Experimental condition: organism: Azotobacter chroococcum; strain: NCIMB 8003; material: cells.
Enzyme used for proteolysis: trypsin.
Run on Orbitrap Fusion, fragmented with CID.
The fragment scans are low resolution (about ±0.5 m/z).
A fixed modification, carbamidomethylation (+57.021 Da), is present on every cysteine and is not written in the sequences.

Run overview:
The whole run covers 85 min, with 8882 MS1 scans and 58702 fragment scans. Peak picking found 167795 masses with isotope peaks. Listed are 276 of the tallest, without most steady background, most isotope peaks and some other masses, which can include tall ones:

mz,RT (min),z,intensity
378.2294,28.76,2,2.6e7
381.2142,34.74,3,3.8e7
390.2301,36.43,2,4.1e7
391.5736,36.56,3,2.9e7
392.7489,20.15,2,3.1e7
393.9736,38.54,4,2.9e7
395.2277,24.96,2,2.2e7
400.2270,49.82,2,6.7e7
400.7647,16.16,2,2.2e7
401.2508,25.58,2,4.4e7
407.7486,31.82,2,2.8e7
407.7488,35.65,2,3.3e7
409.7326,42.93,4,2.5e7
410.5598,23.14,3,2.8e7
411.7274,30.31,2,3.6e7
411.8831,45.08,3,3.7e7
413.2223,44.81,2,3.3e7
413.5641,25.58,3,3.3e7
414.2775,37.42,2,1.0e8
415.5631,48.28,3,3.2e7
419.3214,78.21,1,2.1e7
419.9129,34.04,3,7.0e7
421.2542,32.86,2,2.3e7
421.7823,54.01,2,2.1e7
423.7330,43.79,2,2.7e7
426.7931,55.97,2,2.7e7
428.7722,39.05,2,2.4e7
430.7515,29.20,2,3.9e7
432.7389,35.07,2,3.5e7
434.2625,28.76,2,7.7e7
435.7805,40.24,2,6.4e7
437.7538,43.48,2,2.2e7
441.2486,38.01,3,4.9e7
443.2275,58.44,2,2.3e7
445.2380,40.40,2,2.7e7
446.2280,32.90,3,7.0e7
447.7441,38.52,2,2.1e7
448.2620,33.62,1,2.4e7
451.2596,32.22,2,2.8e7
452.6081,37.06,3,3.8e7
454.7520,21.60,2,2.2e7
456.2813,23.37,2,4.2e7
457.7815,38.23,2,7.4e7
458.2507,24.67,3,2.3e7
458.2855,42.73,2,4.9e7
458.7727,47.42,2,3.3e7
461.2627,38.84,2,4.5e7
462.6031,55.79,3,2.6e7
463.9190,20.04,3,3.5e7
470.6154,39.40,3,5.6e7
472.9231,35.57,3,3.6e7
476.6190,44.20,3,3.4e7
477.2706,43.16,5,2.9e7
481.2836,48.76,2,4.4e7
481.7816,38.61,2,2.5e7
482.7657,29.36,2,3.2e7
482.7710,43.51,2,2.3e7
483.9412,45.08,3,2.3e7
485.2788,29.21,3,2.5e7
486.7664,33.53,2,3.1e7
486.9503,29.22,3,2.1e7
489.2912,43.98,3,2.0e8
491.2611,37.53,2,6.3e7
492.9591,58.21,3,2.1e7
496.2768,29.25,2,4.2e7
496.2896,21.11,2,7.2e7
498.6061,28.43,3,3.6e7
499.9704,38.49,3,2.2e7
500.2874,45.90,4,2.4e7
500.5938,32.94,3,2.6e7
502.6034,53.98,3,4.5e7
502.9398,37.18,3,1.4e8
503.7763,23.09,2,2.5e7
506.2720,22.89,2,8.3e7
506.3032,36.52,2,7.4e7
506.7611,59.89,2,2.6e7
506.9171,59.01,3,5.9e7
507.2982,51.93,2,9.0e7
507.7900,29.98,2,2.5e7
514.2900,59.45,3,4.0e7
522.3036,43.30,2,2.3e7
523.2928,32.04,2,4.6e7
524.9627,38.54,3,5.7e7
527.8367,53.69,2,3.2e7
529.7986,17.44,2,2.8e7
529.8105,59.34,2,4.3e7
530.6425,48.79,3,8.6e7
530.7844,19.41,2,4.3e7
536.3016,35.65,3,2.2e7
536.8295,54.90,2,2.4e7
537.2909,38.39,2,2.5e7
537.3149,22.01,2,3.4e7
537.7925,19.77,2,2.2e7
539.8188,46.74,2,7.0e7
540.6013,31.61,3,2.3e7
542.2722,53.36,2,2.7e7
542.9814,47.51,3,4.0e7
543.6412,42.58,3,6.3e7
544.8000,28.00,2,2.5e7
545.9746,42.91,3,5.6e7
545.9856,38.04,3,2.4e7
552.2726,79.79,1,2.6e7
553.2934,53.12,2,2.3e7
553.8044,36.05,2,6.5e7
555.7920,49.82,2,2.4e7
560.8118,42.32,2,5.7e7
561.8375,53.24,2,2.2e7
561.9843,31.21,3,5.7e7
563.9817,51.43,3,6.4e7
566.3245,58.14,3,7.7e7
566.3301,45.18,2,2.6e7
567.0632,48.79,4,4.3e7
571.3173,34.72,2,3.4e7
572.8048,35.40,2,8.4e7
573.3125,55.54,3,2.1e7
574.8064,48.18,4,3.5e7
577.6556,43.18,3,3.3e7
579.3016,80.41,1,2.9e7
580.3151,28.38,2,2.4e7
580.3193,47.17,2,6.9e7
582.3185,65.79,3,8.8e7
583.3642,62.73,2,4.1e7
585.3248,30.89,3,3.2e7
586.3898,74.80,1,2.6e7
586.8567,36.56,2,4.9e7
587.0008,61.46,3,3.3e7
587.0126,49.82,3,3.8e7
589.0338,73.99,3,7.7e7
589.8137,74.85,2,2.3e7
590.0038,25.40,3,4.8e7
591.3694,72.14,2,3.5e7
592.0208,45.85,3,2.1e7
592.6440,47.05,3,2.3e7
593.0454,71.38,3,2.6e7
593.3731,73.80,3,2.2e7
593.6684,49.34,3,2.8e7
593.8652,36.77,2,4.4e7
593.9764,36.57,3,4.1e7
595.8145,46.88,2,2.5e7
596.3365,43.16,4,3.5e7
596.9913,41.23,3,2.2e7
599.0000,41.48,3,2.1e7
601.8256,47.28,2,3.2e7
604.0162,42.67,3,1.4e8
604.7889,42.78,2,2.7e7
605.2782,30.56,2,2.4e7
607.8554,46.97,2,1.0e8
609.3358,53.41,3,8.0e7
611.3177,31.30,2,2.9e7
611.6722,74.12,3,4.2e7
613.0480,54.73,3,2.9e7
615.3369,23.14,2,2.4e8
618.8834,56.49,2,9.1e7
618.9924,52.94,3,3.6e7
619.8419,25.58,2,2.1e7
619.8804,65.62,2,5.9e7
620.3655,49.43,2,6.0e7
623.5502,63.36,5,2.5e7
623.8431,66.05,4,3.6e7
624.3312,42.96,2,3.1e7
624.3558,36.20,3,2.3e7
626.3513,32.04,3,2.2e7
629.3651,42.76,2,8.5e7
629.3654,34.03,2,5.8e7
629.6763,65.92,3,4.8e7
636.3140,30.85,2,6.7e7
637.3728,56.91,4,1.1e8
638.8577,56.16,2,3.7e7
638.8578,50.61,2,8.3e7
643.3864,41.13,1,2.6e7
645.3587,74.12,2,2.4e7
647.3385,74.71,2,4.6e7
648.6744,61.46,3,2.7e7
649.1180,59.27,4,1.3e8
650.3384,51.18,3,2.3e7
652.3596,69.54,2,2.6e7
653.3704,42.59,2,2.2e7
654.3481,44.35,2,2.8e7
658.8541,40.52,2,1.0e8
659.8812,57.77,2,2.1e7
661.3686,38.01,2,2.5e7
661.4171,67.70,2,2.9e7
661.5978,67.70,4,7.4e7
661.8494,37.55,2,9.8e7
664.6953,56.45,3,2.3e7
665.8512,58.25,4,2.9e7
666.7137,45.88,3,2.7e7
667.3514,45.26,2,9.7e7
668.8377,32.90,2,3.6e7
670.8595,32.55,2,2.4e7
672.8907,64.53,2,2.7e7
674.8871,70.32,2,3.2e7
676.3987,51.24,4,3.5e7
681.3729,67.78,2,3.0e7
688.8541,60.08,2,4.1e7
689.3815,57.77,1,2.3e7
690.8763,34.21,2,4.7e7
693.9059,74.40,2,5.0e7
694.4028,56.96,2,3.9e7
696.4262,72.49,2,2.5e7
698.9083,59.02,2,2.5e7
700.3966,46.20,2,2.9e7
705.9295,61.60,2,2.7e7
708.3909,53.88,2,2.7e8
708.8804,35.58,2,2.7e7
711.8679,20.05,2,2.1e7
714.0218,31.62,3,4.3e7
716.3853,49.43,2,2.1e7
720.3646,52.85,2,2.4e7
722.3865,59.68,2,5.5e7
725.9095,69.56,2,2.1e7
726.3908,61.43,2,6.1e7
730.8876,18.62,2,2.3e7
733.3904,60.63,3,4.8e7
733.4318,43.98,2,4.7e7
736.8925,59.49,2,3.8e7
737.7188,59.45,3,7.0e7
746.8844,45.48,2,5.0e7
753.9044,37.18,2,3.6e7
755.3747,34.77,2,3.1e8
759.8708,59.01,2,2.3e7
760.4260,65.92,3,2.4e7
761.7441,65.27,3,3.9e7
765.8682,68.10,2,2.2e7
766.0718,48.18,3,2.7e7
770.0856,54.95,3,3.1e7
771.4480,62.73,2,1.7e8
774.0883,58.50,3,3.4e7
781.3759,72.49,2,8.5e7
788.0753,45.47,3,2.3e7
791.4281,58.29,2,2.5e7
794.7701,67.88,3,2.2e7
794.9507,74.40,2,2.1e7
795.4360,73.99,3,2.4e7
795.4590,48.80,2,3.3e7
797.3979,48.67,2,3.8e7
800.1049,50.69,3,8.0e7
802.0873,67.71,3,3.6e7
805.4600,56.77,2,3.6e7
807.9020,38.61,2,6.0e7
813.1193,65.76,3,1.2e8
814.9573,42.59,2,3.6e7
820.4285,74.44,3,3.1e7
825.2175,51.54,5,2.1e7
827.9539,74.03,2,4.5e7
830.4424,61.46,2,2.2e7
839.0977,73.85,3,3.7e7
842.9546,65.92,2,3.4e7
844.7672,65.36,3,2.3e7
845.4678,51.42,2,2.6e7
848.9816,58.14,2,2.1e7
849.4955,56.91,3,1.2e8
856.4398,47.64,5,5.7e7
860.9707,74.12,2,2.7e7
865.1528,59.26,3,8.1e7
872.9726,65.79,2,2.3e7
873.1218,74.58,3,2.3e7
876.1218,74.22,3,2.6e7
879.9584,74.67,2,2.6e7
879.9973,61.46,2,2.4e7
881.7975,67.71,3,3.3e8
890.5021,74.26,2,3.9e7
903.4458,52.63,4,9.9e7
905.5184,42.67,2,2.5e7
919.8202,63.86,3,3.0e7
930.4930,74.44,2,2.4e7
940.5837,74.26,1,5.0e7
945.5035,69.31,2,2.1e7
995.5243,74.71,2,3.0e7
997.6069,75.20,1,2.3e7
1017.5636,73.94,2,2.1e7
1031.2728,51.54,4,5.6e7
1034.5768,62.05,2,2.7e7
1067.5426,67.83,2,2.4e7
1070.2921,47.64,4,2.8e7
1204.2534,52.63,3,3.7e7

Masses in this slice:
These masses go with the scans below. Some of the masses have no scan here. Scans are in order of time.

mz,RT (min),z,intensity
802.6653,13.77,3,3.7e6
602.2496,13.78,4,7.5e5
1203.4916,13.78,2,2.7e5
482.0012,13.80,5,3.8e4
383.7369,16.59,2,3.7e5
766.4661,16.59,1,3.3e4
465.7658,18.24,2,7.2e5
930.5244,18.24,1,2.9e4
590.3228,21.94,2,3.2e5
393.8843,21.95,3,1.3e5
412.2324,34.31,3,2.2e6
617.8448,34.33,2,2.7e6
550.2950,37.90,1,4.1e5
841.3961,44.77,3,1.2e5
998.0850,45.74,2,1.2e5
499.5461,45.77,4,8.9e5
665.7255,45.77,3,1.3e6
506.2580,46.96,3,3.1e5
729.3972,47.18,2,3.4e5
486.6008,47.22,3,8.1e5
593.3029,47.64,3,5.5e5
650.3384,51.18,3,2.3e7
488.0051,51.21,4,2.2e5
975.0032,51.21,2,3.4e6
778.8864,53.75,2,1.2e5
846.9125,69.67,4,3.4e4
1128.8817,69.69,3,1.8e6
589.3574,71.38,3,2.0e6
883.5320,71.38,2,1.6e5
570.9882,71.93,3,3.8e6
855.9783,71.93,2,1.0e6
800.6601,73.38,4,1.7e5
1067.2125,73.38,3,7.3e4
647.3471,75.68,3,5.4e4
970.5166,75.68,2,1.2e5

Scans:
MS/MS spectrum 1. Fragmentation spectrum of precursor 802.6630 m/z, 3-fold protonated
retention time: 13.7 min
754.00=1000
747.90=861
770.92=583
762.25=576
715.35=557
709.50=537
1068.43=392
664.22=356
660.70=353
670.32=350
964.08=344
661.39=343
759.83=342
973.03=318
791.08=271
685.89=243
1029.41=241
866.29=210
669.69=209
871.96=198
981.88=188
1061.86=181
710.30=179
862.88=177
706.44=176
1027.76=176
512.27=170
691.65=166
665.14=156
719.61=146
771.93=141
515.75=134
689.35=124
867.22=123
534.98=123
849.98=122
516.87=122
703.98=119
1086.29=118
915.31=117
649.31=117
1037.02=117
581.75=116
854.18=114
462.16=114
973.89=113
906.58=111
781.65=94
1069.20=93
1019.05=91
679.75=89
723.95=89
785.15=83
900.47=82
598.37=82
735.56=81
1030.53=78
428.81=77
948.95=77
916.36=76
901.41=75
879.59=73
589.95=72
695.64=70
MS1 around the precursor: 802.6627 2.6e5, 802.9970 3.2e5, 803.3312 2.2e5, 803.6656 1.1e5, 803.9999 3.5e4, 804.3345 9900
Interpretation: ERPEHGGHEGHDSDSDSDKADE
Confidence in the match: confident
Interpreted peaks:
462.16: y4
512.27: b4
649.31: b5
660.70: y12++
664.22: y6
665.14: y6 isotope
689.35: y13++ or b6-NH3
706.44: b6
715.35: b20+++
759.83: y21+++
770.92: b14++
866.29: y8
867.22: y8 isotope
871.96: b16++
879.59: y17++
900.47: b8
915.31: b17++
973.03: b18++
1029.41: b9
1030.53: b9 isotope
1037.02: b19++
1068.43: y10
1086.29: b10

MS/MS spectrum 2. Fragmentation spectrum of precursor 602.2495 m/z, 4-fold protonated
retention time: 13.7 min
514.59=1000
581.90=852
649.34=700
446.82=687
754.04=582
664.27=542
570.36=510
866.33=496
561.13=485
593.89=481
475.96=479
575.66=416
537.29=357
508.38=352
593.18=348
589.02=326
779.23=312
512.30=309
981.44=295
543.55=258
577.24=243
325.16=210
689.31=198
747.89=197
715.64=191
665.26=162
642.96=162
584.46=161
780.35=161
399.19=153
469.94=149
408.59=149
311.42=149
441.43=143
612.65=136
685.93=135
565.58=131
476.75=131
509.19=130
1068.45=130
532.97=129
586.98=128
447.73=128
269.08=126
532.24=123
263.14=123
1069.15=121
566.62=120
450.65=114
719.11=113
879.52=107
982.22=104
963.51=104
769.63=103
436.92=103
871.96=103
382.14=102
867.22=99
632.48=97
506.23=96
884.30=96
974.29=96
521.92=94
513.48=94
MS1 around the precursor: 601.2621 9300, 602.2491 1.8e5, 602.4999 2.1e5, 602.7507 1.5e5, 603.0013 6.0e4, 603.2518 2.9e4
Same neutral mass as scan 1, in a different charge state and at about the same time. The peaks in common include that scan's b4, b5, b16++, y6, y8 and y17++.
Interpretation: ERPEHGGHEGHDSDSDSDKADE
Confidence in the match: confident
Interpreted peaks:
263.14: y2
269.08: b2-NH3
325.16: b5++
382.14: b7++
446.82: b12+++
475.96: b13+++
512.30: b4
513.48: b4 isotope
577.24: y5
581.90: b16+++
649.34: b5
664.27: y6
665.26: y6 isotope
689.31: y13++ or b6-NH3
754.04: y14++
779.23: y7
780.35: y7 isotope
866.33: y8
867.22: y8 isotope
871.96: b16++
879.52: y17++
981.44: y9
1068.45: y10 or b10-H2O

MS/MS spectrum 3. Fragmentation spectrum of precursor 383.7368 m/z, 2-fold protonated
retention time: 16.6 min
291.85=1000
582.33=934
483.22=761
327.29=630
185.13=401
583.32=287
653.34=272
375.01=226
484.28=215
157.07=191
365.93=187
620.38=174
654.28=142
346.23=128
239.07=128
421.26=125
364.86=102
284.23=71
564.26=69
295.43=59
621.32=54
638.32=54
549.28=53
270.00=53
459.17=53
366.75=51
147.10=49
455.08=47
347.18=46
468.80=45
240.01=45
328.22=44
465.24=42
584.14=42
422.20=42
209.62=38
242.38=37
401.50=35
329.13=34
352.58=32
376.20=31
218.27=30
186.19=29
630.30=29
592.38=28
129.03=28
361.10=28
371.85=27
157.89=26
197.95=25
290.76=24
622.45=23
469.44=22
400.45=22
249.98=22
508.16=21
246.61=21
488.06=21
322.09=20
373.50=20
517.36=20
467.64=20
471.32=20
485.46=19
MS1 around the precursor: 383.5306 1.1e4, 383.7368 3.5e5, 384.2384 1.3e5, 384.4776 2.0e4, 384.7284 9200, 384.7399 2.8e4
Interpretation: LAVHQAK
Confidence in the match: confident
Interpreted peaks:
147.10: y1
157.07: a2
185.13: b2
218.27: y2
284.23: b3
291.85: y5++
327.29: y6++
346.23: y3
375.01: parent-H2O++
421.26: b4
422.20: b4 isotope
483.22: y4
484.28: y4 isotope
549.28: b5
582.33: y5
583.32: y5 isotope
620.38: b6
621.32: b6 isotope
653.34: y6
654.28: y6 isotope

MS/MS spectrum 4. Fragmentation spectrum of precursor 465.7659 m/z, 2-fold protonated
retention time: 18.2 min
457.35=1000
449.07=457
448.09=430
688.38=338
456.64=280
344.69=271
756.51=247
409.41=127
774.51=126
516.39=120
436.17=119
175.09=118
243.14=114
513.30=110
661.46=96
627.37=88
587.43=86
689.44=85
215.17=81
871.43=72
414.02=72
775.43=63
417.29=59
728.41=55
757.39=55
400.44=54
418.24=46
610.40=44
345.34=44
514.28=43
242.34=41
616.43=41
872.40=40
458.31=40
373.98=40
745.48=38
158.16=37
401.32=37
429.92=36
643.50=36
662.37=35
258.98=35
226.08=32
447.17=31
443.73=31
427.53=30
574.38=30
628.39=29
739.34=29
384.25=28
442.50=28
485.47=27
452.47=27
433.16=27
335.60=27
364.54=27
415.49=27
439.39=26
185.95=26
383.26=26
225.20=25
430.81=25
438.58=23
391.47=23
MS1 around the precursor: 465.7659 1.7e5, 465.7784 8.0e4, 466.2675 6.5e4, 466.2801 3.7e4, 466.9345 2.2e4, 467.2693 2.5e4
Interpretation: RLSGVNER
Confidence in the match: confident
Interpreted peaks:
158.16: y1-NH3
175.09: y1
242.34: a2
456.64: parent-H2O++
513.30: b5
514.28: b5 isotope
574.38: y5
610.40: b6-NH3
627.37: b6
628.39: b6 isotope
661.46: y6
662.37: y6 isotope
739.34: b7-NH3
756.51: b7
774.51: y7
775.43: y7 isotope

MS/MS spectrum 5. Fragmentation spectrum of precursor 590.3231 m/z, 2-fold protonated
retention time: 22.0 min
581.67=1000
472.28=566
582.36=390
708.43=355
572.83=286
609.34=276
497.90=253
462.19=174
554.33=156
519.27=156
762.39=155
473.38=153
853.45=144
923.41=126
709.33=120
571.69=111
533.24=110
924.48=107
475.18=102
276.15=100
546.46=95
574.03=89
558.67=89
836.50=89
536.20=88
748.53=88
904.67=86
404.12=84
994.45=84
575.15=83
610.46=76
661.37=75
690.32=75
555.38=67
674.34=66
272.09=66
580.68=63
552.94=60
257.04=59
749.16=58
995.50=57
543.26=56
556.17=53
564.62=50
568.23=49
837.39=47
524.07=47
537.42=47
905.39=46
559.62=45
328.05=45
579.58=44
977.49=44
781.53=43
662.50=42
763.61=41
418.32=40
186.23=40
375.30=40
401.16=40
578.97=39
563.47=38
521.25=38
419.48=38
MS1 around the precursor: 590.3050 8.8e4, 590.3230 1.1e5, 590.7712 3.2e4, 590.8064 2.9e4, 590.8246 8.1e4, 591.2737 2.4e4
Interpretation: GQASGGLHPVTR
Confidence in the match: confident
Interpreted peaks:
186.23: b2
257.04: b3
276.15: y2
375.30: y3
401.16: b5
462.19: y9++
472.28: y4
473.38: y4 isotope
497.90: y10++
543.26: a7
554.33: b7-NH3
555.38: b7-NH3 isotope
581.67: parent-H2O++
609.34: y5
610.46: y5 isotope
690.32: b8-H2O
708.43: b8
709.33: b8 isotope
762.39: y7-NH3
836.50: y8
837.39: y8 isotope
905.39: y9-H2O
923.41: y9
994.45: y10
995.50: y10 isotope

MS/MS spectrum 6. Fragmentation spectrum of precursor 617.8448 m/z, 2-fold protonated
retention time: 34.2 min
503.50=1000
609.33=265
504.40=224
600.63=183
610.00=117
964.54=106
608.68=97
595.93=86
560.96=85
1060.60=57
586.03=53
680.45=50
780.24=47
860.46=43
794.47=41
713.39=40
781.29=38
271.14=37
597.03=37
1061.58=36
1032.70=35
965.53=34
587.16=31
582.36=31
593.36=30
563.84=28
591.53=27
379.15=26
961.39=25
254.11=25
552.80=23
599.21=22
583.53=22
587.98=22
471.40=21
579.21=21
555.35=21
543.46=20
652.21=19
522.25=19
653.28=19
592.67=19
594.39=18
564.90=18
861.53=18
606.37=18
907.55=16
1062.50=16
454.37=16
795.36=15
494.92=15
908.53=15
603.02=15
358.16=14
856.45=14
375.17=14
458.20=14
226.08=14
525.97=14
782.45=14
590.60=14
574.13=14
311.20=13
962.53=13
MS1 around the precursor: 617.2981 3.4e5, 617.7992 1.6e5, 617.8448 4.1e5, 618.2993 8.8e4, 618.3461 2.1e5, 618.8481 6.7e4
Interpretation: NRGLNSAFTVR
Confidence in the match: confident
Interpreted peaks:
254.11: b2-NH3
271.14: b2
555.35: b5
560.96: y10++
593.36: y5
608.68: parent-H2O++
680.45: y6
713.39: b7
794.47: y7
795.36: y7 isotope
860.46: b8
861.53: b8 isotope
961.39: b9
962.53: b9 isotope
964.54: y9
965.53: y9 isotope
1060.60: b10
1061.58: b10 isotope

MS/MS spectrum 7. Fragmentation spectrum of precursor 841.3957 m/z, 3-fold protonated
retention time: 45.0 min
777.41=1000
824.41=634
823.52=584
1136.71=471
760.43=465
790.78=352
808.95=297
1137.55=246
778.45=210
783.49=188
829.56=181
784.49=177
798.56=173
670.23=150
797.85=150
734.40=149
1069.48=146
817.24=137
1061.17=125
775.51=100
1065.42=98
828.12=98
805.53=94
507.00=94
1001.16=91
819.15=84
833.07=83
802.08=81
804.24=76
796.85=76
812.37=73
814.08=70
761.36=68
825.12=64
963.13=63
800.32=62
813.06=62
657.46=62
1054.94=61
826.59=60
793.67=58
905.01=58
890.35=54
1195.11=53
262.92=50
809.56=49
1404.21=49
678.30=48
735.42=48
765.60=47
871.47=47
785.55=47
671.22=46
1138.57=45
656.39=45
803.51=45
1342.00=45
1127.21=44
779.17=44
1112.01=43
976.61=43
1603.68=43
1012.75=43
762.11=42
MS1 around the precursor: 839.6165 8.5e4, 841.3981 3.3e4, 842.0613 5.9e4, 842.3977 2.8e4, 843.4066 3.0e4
Interpretation: none found

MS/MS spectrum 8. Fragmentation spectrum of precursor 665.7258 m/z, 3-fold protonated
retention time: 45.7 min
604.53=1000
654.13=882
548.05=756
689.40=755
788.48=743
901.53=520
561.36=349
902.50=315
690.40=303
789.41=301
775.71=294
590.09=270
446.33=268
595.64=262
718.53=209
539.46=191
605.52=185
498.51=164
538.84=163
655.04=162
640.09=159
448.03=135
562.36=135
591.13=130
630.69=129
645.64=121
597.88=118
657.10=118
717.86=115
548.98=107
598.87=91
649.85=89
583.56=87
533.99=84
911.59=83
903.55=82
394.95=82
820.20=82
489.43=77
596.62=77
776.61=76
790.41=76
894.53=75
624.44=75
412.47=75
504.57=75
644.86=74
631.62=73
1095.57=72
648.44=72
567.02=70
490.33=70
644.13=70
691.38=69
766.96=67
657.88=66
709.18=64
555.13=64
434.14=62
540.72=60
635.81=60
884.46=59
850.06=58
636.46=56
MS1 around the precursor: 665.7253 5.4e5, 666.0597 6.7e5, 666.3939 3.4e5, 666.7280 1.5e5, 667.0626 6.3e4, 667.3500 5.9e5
Interpretation: LDKGRGPVATVLVQDGTLR
Confidence in the match: confident
Interpreted peaks:
394.95: y7++
412.47: b8++
446.33: y4
448.03: b9++
498.51: b10++
538.84: b11-H2O++
548.05: b11++
561.36: y5
562.36: y5 isotope
595.64: b12-H2O++
604.53: b12++
636.46: y12++
654.13: b13++
689.40: y6
690.40: y6 isotope
717.86: b14++
775.71: b15++
788.48: y7
789.41: y7 isotope
820.20: y16++
894.53: b9
901.53: y8
902.50: y8 isotope

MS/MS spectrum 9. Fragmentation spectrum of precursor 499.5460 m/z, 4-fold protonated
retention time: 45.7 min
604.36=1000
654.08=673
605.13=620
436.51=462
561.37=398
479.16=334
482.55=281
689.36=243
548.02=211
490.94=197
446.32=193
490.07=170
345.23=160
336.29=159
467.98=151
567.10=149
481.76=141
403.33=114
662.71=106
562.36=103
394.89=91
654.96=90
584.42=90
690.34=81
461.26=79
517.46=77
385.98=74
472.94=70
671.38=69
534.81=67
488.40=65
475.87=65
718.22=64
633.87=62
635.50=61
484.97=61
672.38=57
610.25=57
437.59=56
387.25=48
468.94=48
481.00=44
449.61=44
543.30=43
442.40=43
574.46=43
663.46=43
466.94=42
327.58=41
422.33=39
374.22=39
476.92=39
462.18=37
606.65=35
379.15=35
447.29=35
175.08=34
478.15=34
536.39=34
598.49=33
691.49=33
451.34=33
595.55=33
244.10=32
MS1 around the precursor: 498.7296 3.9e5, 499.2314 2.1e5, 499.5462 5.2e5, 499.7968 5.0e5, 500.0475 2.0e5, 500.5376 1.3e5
The same neutral mass as scan 8, at another charge and at about the same time. The peaks in common include that scan's b11++, b12++, b13++, y4, y5, y6 and y7++.
Interpretation: LDKGRGPVATVLVQDGTLR
Confidence in the match: probable
Interpreted peaks:
175.08: y1
345.23: y6++
394.89: y7++
403.33: b12+++ or b8-H2O++
436.51: b13+++
446.32: y4
447.29: y4 isotope
479.16: b14+++
548.02: b11++
561.37: y5
562.36: y5 isotope
604.36: b12++
654.08: b13++
689.36: y6
690.34: y6 isotope

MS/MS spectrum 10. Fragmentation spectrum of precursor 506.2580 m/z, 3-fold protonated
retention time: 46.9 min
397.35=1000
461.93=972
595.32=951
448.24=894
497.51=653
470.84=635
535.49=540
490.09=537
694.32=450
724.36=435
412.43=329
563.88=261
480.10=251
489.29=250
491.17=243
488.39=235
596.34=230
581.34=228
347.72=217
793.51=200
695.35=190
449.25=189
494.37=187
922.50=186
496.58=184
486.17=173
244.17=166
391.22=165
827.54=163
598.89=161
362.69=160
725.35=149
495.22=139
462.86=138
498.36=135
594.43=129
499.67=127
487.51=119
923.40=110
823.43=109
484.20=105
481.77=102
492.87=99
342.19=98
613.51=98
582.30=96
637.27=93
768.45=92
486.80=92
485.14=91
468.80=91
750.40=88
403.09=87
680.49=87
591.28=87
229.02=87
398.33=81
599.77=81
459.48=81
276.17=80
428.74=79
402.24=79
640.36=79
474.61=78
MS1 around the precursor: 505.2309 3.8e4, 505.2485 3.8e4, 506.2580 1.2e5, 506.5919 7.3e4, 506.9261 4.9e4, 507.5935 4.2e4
Interpretation: HAEGSVLVEFGDTR
Confidence in the match: confident
Interpreted peaks:
276.17: y2
347.72: b7++
362.69: y6++
391.22: y3
397.35: b8++
412.43: y7++
448.24: y4
449.25: y4 isotope
461.93: b9++
468.80: y8++
535.49: b10++
563.88: b11++
581.34: b6
582.30: b6 isotope
595.32: y5
596.34: y5 isotope
694.32: b7
695.35: b7 isotope
724.36: y6
725.35: y6 isotope
793.51: b8
823.43: y7
922.50: b9
923.40: b9 isotope

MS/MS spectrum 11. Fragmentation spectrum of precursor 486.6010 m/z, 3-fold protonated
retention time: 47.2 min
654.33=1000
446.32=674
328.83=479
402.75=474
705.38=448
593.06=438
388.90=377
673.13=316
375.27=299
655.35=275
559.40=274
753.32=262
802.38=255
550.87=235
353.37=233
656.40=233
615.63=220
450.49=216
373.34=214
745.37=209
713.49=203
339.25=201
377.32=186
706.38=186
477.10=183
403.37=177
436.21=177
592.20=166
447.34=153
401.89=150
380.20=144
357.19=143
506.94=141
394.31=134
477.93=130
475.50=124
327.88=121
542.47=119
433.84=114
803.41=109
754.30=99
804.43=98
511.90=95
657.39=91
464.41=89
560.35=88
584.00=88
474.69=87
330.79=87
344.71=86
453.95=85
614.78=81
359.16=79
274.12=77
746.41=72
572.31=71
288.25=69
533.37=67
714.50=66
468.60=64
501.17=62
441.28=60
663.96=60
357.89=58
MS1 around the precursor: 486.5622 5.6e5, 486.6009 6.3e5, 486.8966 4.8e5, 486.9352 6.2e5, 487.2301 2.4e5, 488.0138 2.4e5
Interpretation: LCRWEGPLATVR
Confidence in the match: confident
Interpreted peaks:
328.83: y6++
357.19: y7++ or y3-H2O
373.34: b5++
375.27: y3
401.89: b6++
441.28: b7-H2O++
446.32: y4
447.34: y4 isotope
450.49: b7++
506.94: b8++
533.37: b9-H2O++
542.47: b9++
559.40: y5
560.35: y5 isotope
584.00: b10-H2O++ or y10-H2O++
593.06: y10++ or b10++
663.96: y11-H2O++
673.13: y11++
713.49: y7
714.50: y7 isotope
745.37: b5
746.41: b5 isotope
802.38: b6
803.41: b6 isotope

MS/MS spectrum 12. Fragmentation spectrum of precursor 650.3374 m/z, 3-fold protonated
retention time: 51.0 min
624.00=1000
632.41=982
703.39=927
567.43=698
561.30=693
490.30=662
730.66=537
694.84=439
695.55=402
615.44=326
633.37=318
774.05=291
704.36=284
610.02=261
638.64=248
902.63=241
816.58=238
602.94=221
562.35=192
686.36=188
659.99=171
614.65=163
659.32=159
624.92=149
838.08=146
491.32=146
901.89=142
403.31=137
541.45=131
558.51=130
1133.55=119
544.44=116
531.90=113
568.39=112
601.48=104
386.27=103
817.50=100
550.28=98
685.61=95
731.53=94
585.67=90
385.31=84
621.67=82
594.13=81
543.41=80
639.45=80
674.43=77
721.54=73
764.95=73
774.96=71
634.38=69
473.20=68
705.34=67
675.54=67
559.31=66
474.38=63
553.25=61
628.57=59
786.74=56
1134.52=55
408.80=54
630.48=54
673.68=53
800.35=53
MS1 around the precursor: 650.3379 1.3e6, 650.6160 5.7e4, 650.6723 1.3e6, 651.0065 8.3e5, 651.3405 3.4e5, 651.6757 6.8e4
Interpretation: FGISREEQDALAAASQQK
Confidence in the match: confident
Interpreted peaks:
385.31: y3-H2O
386.27: y3-NH3
403.31: y3
408.80: y8++
473.20: y4-NH3
490.30: y4
491.32: y4 isotope
531.90: b9++
558.51: b10-H2O++
561.30: y5 or b5
567.43: b10++
601.48: y17+++
624.00: b11++
630.48: y12++
632.41: y6
633.37: y6 isotope
659.32: b12++
694.84: y13++ or b13++
703.39: y7
704.36: y7 isotope
721.54: b14-H2O++
730.66: b14++
774.05: b15++
816.58: y8 or y15++
838.08: b16++
901.89: b17++ or y17++
1133.55: b10
1134.52: b10 isotope

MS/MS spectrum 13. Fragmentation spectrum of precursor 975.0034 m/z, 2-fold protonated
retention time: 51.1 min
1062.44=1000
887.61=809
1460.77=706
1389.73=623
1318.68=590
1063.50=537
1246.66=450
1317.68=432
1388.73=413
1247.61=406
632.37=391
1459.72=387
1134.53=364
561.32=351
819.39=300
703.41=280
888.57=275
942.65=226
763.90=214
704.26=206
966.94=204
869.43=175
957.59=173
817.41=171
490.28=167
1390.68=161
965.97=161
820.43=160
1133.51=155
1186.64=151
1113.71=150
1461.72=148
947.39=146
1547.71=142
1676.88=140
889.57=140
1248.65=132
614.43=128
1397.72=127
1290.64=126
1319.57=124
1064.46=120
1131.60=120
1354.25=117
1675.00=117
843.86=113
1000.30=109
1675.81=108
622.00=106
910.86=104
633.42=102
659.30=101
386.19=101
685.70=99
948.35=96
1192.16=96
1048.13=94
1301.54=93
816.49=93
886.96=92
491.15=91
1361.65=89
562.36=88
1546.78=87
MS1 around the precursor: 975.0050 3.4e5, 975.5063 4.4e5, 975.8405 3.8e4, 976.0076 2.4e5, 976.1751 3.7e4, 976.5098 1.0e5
The same neutral mass as scan 12, at another charge and at about the same time. Recurring here: scan 12's b10, y4, y6 and y7.
Interpretation: FGISREEQDALAAASQQK
Confidence in the match: confident
Interpreted peaks:
386.19: y3-NH3
490.28: y4
561.32: y5 or b5
614.43: y6-H2O
632.37: y6
633.42: y6 isotope
703.41: y7
816.49: y8
819.39: b7
820.43: b7 isotope
887.61: y9
888.57: y9 isotope
947.39: b8
948.35: b8 isotope
965.97: parent-H2O++
1062.44: b9
1063.50: b9 isotope
1133.51: b10
1246.66: b11
1247.61: b11 isotope
1317.68: b12
1388.73: y13
1459.72: b14
1546.78: b15

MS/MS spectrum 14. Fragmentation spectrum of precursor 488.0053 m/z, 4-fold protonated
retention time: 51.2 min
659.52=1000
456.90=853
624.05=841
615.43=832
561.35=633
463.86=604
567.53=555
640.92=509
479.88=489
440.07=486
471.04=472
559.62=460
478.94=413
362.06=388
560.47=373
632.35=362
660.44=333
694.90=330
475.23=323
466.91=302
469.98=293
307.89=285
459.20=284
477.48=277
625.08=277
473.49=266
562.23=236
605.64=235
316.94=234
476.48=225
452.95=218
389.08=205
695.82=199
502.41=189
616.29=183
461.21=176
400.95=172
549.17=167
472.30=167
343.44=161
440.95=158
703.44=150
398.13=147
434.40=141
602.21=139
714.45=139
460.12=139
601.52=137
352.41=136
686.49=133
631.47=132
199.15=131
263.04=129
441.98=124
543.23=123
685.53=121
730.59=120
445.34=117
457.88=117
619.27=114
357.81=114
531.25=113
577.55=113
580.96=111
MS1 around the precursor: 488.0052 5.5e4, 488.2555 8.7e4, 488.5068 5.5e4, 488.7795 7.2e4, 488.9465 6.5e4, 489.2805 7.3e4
The same neutral mass as scan 12, in a different charge state and at about the same time. The peaks in common include scan 12's b10++, b11++, b12++, b14++, y6 and y7.
Interpretation: FGISREEQDALAAASQQK
Confidence in the match: probable
Interpreted peaks:
472.30: y4-H2O
561.35: y5 or b5
567.53: b10++
624.05: b11++
632.35: y6
659.52: b12++
694.90: y13++ or b13++
703.44: y7
730.59: b14++

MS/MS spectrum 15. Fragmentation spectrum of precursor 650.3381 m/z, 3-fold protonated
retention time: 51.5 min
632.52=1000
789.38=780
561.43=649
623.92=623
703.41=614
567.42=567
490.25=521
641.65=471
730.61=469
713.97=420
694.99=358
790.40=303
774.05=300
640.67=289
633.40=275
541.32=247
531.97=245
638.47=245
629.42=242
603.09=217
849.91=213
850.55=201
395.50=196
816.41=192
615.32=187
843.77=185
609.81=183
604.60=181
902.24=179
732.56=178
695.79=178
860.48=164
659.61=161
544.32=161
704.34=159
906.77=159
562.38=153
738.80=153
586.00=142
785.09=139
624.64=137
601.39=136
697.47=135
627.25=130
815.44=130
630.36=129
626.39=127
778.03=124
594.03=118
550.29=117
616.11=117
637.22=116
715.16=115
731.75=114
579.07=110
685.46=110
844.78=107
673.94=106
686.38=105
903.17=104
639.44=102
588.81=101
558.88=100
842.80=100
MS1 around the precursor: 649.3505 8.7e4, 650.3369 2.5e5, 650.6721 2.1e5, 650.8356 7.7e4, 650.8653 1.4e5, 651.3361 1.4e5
Same neutral mass as scan 13, at another charge and at about the same time. Shared peaks include scan 13's y4, y6 and y7.
Interpretation: FGISREEQDALAAASQQK
Confidence in the match: confident
Interpreted peaks:
490.25: y4
531.97: b9++
544.32: b5-NH3 or y5-NH3
561.43: y5 or b5
567.42: b10++
623.92: b11++
632.52: y6
633.40: y6 isotope
659.61: b12++
694.99: y13++ or b13++
703.41: y7
704.34: y7 isotope
730.61: b14++
774.05: b15++
816.41: y8 or y15++

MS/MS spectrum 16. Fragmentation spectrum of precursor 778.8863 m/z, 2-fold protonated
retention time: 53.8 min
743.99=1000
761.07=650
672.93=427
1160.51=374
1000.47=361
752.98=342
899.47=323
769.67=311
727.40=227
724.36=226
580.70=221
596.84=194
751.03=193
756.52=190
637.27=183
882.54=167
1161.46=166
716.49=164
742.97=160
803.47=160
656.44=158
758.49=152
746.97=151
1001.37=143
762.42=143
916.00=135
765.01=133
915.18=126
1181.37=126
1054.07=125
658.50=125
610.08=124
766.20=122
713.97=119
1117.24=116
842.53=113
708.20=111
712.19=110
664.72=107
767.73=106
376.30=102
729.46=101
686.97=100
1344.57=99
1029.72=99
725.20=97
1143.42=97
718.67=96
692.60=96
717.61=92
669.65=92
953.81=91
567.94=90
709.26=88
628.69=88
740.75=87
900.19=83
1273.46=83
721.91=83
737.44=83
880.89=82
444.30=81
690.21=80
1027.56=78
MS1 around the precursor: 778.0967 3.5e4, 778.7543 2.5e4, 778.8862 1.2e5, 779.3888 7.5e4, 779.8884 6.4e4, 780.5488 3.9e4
Interpretation: VLALCTGDM(ox)GFGATK
Confidence in the match: probable
Interpreted peaks:
376.30: y4
658.50: b6
672.93: y13++
727.40: y7
729.46: y14++
769.67: parent-H2O++
842.53: y8
899.47: y9
1000.47: y10
1001.37: y10 isotope
1160.51: y11
1161.46: y11 isotope
1273.46: y12
1344.57: y13

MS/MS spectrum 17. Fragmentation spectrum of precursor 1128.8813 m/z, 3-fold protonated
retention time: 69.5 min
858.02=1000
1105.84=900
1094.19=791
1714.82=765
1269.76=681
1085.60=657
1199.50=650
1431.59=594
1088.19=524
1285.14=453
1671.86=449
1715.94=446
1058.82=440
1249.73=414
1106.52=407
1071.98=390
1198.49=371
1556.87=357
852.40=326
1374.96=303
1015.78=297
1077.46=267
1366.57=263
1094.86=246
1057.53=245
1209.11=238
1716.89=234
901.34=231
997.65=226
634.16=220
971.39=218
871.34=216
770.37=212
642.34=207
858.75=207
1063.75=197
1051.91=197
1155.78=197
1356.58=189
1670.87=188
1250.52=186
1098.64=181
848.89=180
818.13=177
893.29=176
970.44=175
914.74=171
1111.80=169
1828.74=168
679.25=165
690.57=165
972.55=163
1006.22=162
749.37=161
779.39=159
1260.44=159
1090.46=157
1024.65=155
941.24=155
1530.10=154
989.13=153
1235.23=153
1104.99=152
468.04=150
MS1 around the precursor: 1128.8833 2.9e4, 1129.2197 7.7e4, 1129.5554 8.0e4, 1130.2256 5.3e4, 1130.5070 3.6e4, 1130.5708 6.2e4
Interpretation: AQEDKSNAGALIASLSNPWGDTTSAEQSSTGYK
Confidence in the match: confident
Interpreted peaks:
642.34: y6
770.37: y7
779.39: b16++
848.89: y16-H2O++
858.02: y16++
901.34: b9
970.44: y9
1006.22: b20++ or y19-H2O++
1057.53: y10
1058.82: y20++
1063.75: b21++
1085.60: b11
1094.19: y21++
1155.78: b23-H2O++
1269.76: b13
1356.58: y13-H2O or b14
1431.59: y14
1556.87: b16
1670.87: b17
1714.82: y16
1715.94: y16 isotope
1828.74: y17

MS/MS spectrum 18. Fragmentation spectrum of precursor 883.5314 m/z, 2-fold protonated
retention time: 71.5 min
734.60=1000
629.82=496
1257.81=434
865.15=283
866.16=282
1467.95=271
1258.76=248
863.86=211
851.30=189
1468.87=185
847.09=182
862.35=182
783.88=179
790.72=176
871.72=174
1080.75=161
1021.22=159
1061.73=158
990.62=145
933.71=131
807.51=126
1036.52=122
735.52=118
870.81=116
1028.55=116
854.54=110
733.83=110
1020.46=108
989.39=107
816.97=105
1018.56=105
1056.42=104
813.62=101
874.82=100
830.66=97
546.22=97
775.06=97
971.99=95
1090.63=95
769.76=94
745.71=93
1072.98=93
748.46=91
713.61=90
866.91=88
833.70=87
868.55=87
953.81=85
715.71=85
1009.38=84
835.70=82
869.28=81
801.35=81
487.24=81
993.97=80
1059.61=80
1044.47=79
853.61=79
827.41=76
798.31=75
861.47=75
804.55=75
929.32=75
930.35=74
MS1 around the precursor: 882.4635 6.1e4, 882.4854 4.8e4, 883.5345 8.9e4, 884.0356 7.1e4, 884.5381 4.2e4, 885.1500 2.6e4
Interpretation: AQVPIPVAAFLLNEKR
Confidence in the match: probable
Interpreted peaks:
546.22: y4
629.82: y11++
734.60: y13++
874.82: parent-H2O++
990.62: y8
1061.73: y9
1090.63: b11-NH3
1257.81: y11
1258.76: y11 isotope
1467.95: y13
1468.87: y13 isotope

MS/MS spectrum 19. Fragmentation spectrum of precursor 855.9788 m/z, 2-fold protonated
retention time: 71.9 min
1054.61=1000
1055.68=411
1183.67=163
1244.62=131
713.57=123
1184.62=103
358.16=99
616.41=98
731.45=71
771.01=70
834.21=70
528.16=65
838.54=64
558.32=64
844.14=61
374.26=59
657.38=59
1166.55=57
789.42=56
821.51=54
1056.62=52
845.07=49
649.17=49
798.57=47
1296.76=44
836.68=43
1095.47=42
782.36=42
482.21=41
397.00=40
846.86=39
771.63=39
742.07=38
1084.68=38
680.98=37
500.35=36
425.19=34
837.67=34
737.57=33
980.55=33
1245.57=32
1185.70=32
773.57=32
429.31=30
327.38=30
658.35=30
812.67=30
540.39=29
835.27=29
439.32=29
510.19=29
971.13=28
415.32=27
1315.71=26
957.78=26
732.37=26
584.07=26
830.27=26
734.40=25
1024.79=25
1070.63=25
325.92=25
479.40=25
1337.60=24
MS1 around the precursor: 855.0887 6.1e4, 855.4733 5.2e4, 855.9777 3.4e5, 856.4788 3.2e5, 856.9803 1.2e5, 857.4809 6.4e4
Interpretation: AVDELEPLLDELKAR
Confidence in the match: confident
Interpreted peaks:
374.26: y3
415.32: b4
500.35: a5
510.19: b5-H2O
616.41: y5
657.38: b6
658.35: b6 isotope
713.57: y12++
731.45: y6
732.37: y6 isotope
980.55: b9
1054.61: y9
1055.68: y9 isotope
1095.47: b10
1183.67: y10
1184.62: y10 isotope
1296.76: y11
1337.60: b12

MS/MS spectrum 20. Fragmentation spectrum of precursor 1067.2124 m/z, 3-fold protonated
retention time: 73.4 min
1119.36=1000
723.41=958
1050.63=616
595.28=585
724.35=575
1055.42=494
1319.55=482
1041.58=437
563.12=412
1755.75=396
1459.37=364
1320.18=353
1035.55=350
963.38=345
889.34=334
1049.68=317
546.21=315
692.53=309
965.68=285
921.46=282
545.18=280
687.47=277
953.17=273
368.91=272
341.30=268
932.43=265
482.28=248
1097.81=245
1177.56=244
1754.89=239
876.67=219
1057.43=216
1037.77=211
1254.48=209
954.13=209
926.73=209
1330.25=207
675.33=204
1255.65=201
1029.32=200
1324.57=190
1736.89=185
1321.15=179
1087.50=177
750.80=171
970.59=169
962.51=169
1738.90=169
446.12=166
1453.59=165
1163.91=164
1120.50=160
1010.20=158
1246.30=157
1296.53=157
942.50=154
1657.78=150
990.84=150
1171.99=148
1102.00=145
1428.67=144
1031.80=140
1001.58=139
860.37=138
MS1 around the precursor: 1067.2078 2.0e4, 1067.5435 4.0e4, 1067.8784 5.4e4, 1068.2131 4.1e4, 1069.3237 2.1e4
Interpretation: QRYDEGVDSYLTVLDAQRELFAAQQQR
Confidence in the match: probable
Interpreted peaks:
482.28: b8++
546.21: b4-NH3 or y9++
563.12: b4
675.33: b5-NH3
692.53: b5
723.41: y12++
963.38: b8
1050.63: b9
1055.42: b18++
1119.36: y19++
1319.55: y23++
1736.89: b15-H2O
1754.89: b15

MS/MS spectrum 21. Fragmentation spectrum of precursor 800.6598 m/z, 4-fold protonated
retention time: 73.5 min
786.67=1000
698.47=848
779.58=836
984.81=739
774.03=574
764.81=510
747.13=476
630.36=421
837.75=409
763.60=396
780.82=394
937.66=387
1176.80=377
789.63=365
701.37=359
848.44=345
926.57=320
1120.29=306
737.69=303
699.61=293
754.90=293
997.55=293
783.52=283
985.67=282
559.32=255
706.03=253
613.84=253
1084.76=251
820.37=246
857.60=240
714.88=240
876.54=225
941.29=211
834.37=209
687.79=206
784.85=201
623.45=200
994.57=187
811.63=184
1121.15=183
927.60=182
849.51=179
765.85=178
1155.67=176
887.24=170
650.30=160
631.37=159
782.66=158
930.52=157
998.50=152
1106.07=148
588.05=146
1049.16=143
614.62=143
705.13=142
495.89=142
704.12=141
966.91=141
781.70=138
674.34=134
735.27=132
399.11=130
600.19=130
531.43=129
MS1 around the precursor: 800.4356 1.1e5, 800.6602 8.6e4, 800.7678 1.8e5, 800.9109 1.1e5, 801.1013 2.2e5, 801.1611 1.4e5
Interpretation: QRYDEGVDSYLTVLDAQRELFAAQQQR
Confidence in the match: confident
Interpreted peaks:
559.32: y4
630.36: y5
631.37: y5 isotope
674.34: b5-H2O
701.37: y6
754.90: b13-H2O++
784.85: y20+++ or b20+++
820.37: b14++ or a7
837.75: y14++
848.44: y7 or b7
887.24: y15++
937.66: y16++
1120.29: b19++
1176.80: y20++ or b20++

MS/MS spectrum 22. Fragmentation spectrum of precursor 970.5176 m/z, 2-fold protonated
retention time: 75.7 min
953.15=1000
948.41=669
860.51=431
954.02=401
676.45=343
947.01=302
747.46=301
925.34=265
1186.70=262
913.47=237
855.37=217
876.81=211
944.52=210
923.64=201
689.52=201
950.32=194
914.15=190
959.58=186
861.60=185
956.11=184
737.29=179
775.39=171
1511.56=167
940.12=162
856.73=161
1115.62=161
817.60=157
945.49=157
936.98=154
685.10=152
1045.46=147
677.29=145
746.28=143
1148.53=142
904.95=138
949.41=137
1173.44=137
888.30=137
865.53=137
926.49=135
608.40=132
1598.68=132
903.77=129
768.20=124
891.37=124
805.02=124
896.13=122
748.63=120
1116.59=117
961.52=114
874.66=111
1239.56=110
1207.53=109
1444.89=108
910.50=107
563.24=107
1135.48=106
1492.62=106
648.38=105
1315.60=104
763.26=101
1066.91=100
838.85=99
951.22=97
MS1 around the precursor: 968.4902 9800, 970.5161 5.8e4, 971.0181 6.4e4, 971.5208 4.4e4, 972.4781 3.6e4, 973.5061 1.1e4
Interpretation: QYGFEEAAALLADLSTIK
Confidence in the match: confident
Interpreted peaks:
608.40: b5-NH3
676.45: y6
677.29: y6 isotope
737.29: b6-NH3
747.46: y7
748.63: y7 isotope
860.51: y8
861.60: y8 isotope
950.32: b9-NH3
951.22: b9-NH3 isotope
961.52: parent-H2O++
1115.62: y11
1116.59: y11 isotope
1186.70: y12
1315.60: y13
1444.89: y14
1492.62: b14

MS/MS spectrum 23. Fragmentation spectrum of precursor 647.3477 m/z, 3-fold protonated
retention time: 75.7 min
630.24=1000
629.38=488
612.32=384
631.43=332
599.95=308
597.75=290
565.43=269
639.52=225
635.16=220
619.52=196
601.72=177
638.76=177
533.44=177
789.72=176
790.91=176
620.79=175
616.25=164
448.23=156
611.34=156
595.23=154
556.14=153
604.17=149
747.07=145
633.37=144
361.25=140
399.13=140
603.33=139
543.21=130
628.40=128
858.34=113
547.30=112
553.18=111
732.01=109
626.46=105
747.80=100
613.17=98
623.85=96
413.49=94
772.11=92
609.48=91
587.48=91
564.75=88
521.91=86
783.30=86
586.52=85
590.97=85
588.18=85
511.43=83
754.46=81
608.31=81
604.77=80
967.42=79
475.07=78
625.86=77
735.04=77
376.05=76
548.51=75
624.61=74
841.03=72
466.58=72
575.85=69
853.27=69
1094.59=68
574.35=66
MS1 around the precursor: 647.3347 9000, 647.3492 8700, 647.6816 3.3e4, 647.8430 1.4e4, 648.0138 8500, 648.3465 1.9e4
Interpretation: QYGFEEAAALLADLSTIK
Confidence in the match: probable
Interpreted peaks:
361.25: y3
448.23: y4
747.07: b14++
754.46: b6
841.03: b16++
967.42: b9

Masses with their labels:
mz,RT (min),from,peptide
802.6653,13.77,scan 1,ERPEHGGHEGHDSDSDSDKADE
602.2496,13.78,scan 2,ERPEHGGHEGHDSDSDSDKADE
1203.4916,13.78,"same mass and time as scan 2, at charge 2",ERPEHGGHEGHDSDSDSDKADE
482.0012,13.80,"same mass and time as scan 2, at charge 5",ERPEHGGHEGHDSDSDSDKADE
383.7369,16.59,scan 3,LAVHQAK
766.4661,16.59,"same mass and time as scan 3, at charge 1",LAVHQAK
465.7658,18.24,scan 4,RLSGVNER
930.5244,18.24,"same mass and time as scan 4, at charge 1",RLSGVNER
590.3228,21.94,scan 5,GQASGGLHPVTR
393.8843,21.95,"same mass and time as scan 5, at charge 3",GQASGGLHPVTR
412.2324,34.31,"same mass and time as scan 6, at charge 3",NRGLNSAFTVR
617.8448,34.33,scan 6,NRGLNSAFTVR
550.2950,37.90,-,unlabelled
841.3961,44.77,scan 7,unlabelled
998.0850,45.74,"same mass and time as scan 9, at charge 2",LDKGRGPVATVLVQDGTLR
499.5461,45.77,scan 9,LDKGRGPVATVLVQDGTLR
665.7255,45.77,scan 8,LDKGRGPVATVLVQDGTLR
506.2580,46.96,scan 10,HAEGSVLVEFGDTR
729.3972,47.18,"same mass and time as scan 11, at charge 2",LCRWEGPLATVR
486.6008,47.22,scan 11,LCRWEGPLATVR
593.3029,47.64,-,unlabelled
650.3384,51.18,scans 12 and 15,FGISREEQDALAAASQQK
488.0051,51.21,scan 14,FGISREEQDALAAASQQK
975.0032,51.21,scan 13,FGISREEQDALAAASQQK
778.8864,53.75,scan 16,VLALCTGDM(ox)GFGATK
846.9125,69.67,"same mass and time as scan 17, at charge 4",AQEDKSNAGALIASLSNPWGDTTSAEQSSTGYK
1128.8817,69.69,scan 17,AQEDKSNAGALIASLSNPWGDTTSAEQSSTGYK
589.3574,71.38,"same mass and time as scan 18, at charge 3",AQVPIPVAAFLLNEKR
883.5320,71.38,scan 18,AQVPIPVAAFLLNEKR
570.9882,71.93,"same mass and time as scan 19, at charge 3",AVDELEPLLDELKAR
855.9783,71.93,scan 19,AVDELEPLLDELKAR
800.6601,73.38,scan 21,QRYDEGVDSYLTVLDAQRELFAAQQQR
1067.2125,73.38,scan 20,QRYDEGVDSYLTVLDAQRELFAAQQQR
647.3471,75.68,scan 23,QYGFEEAAALLADLSTIK
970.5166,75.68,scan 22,QYGFEEAAALLADLSTIK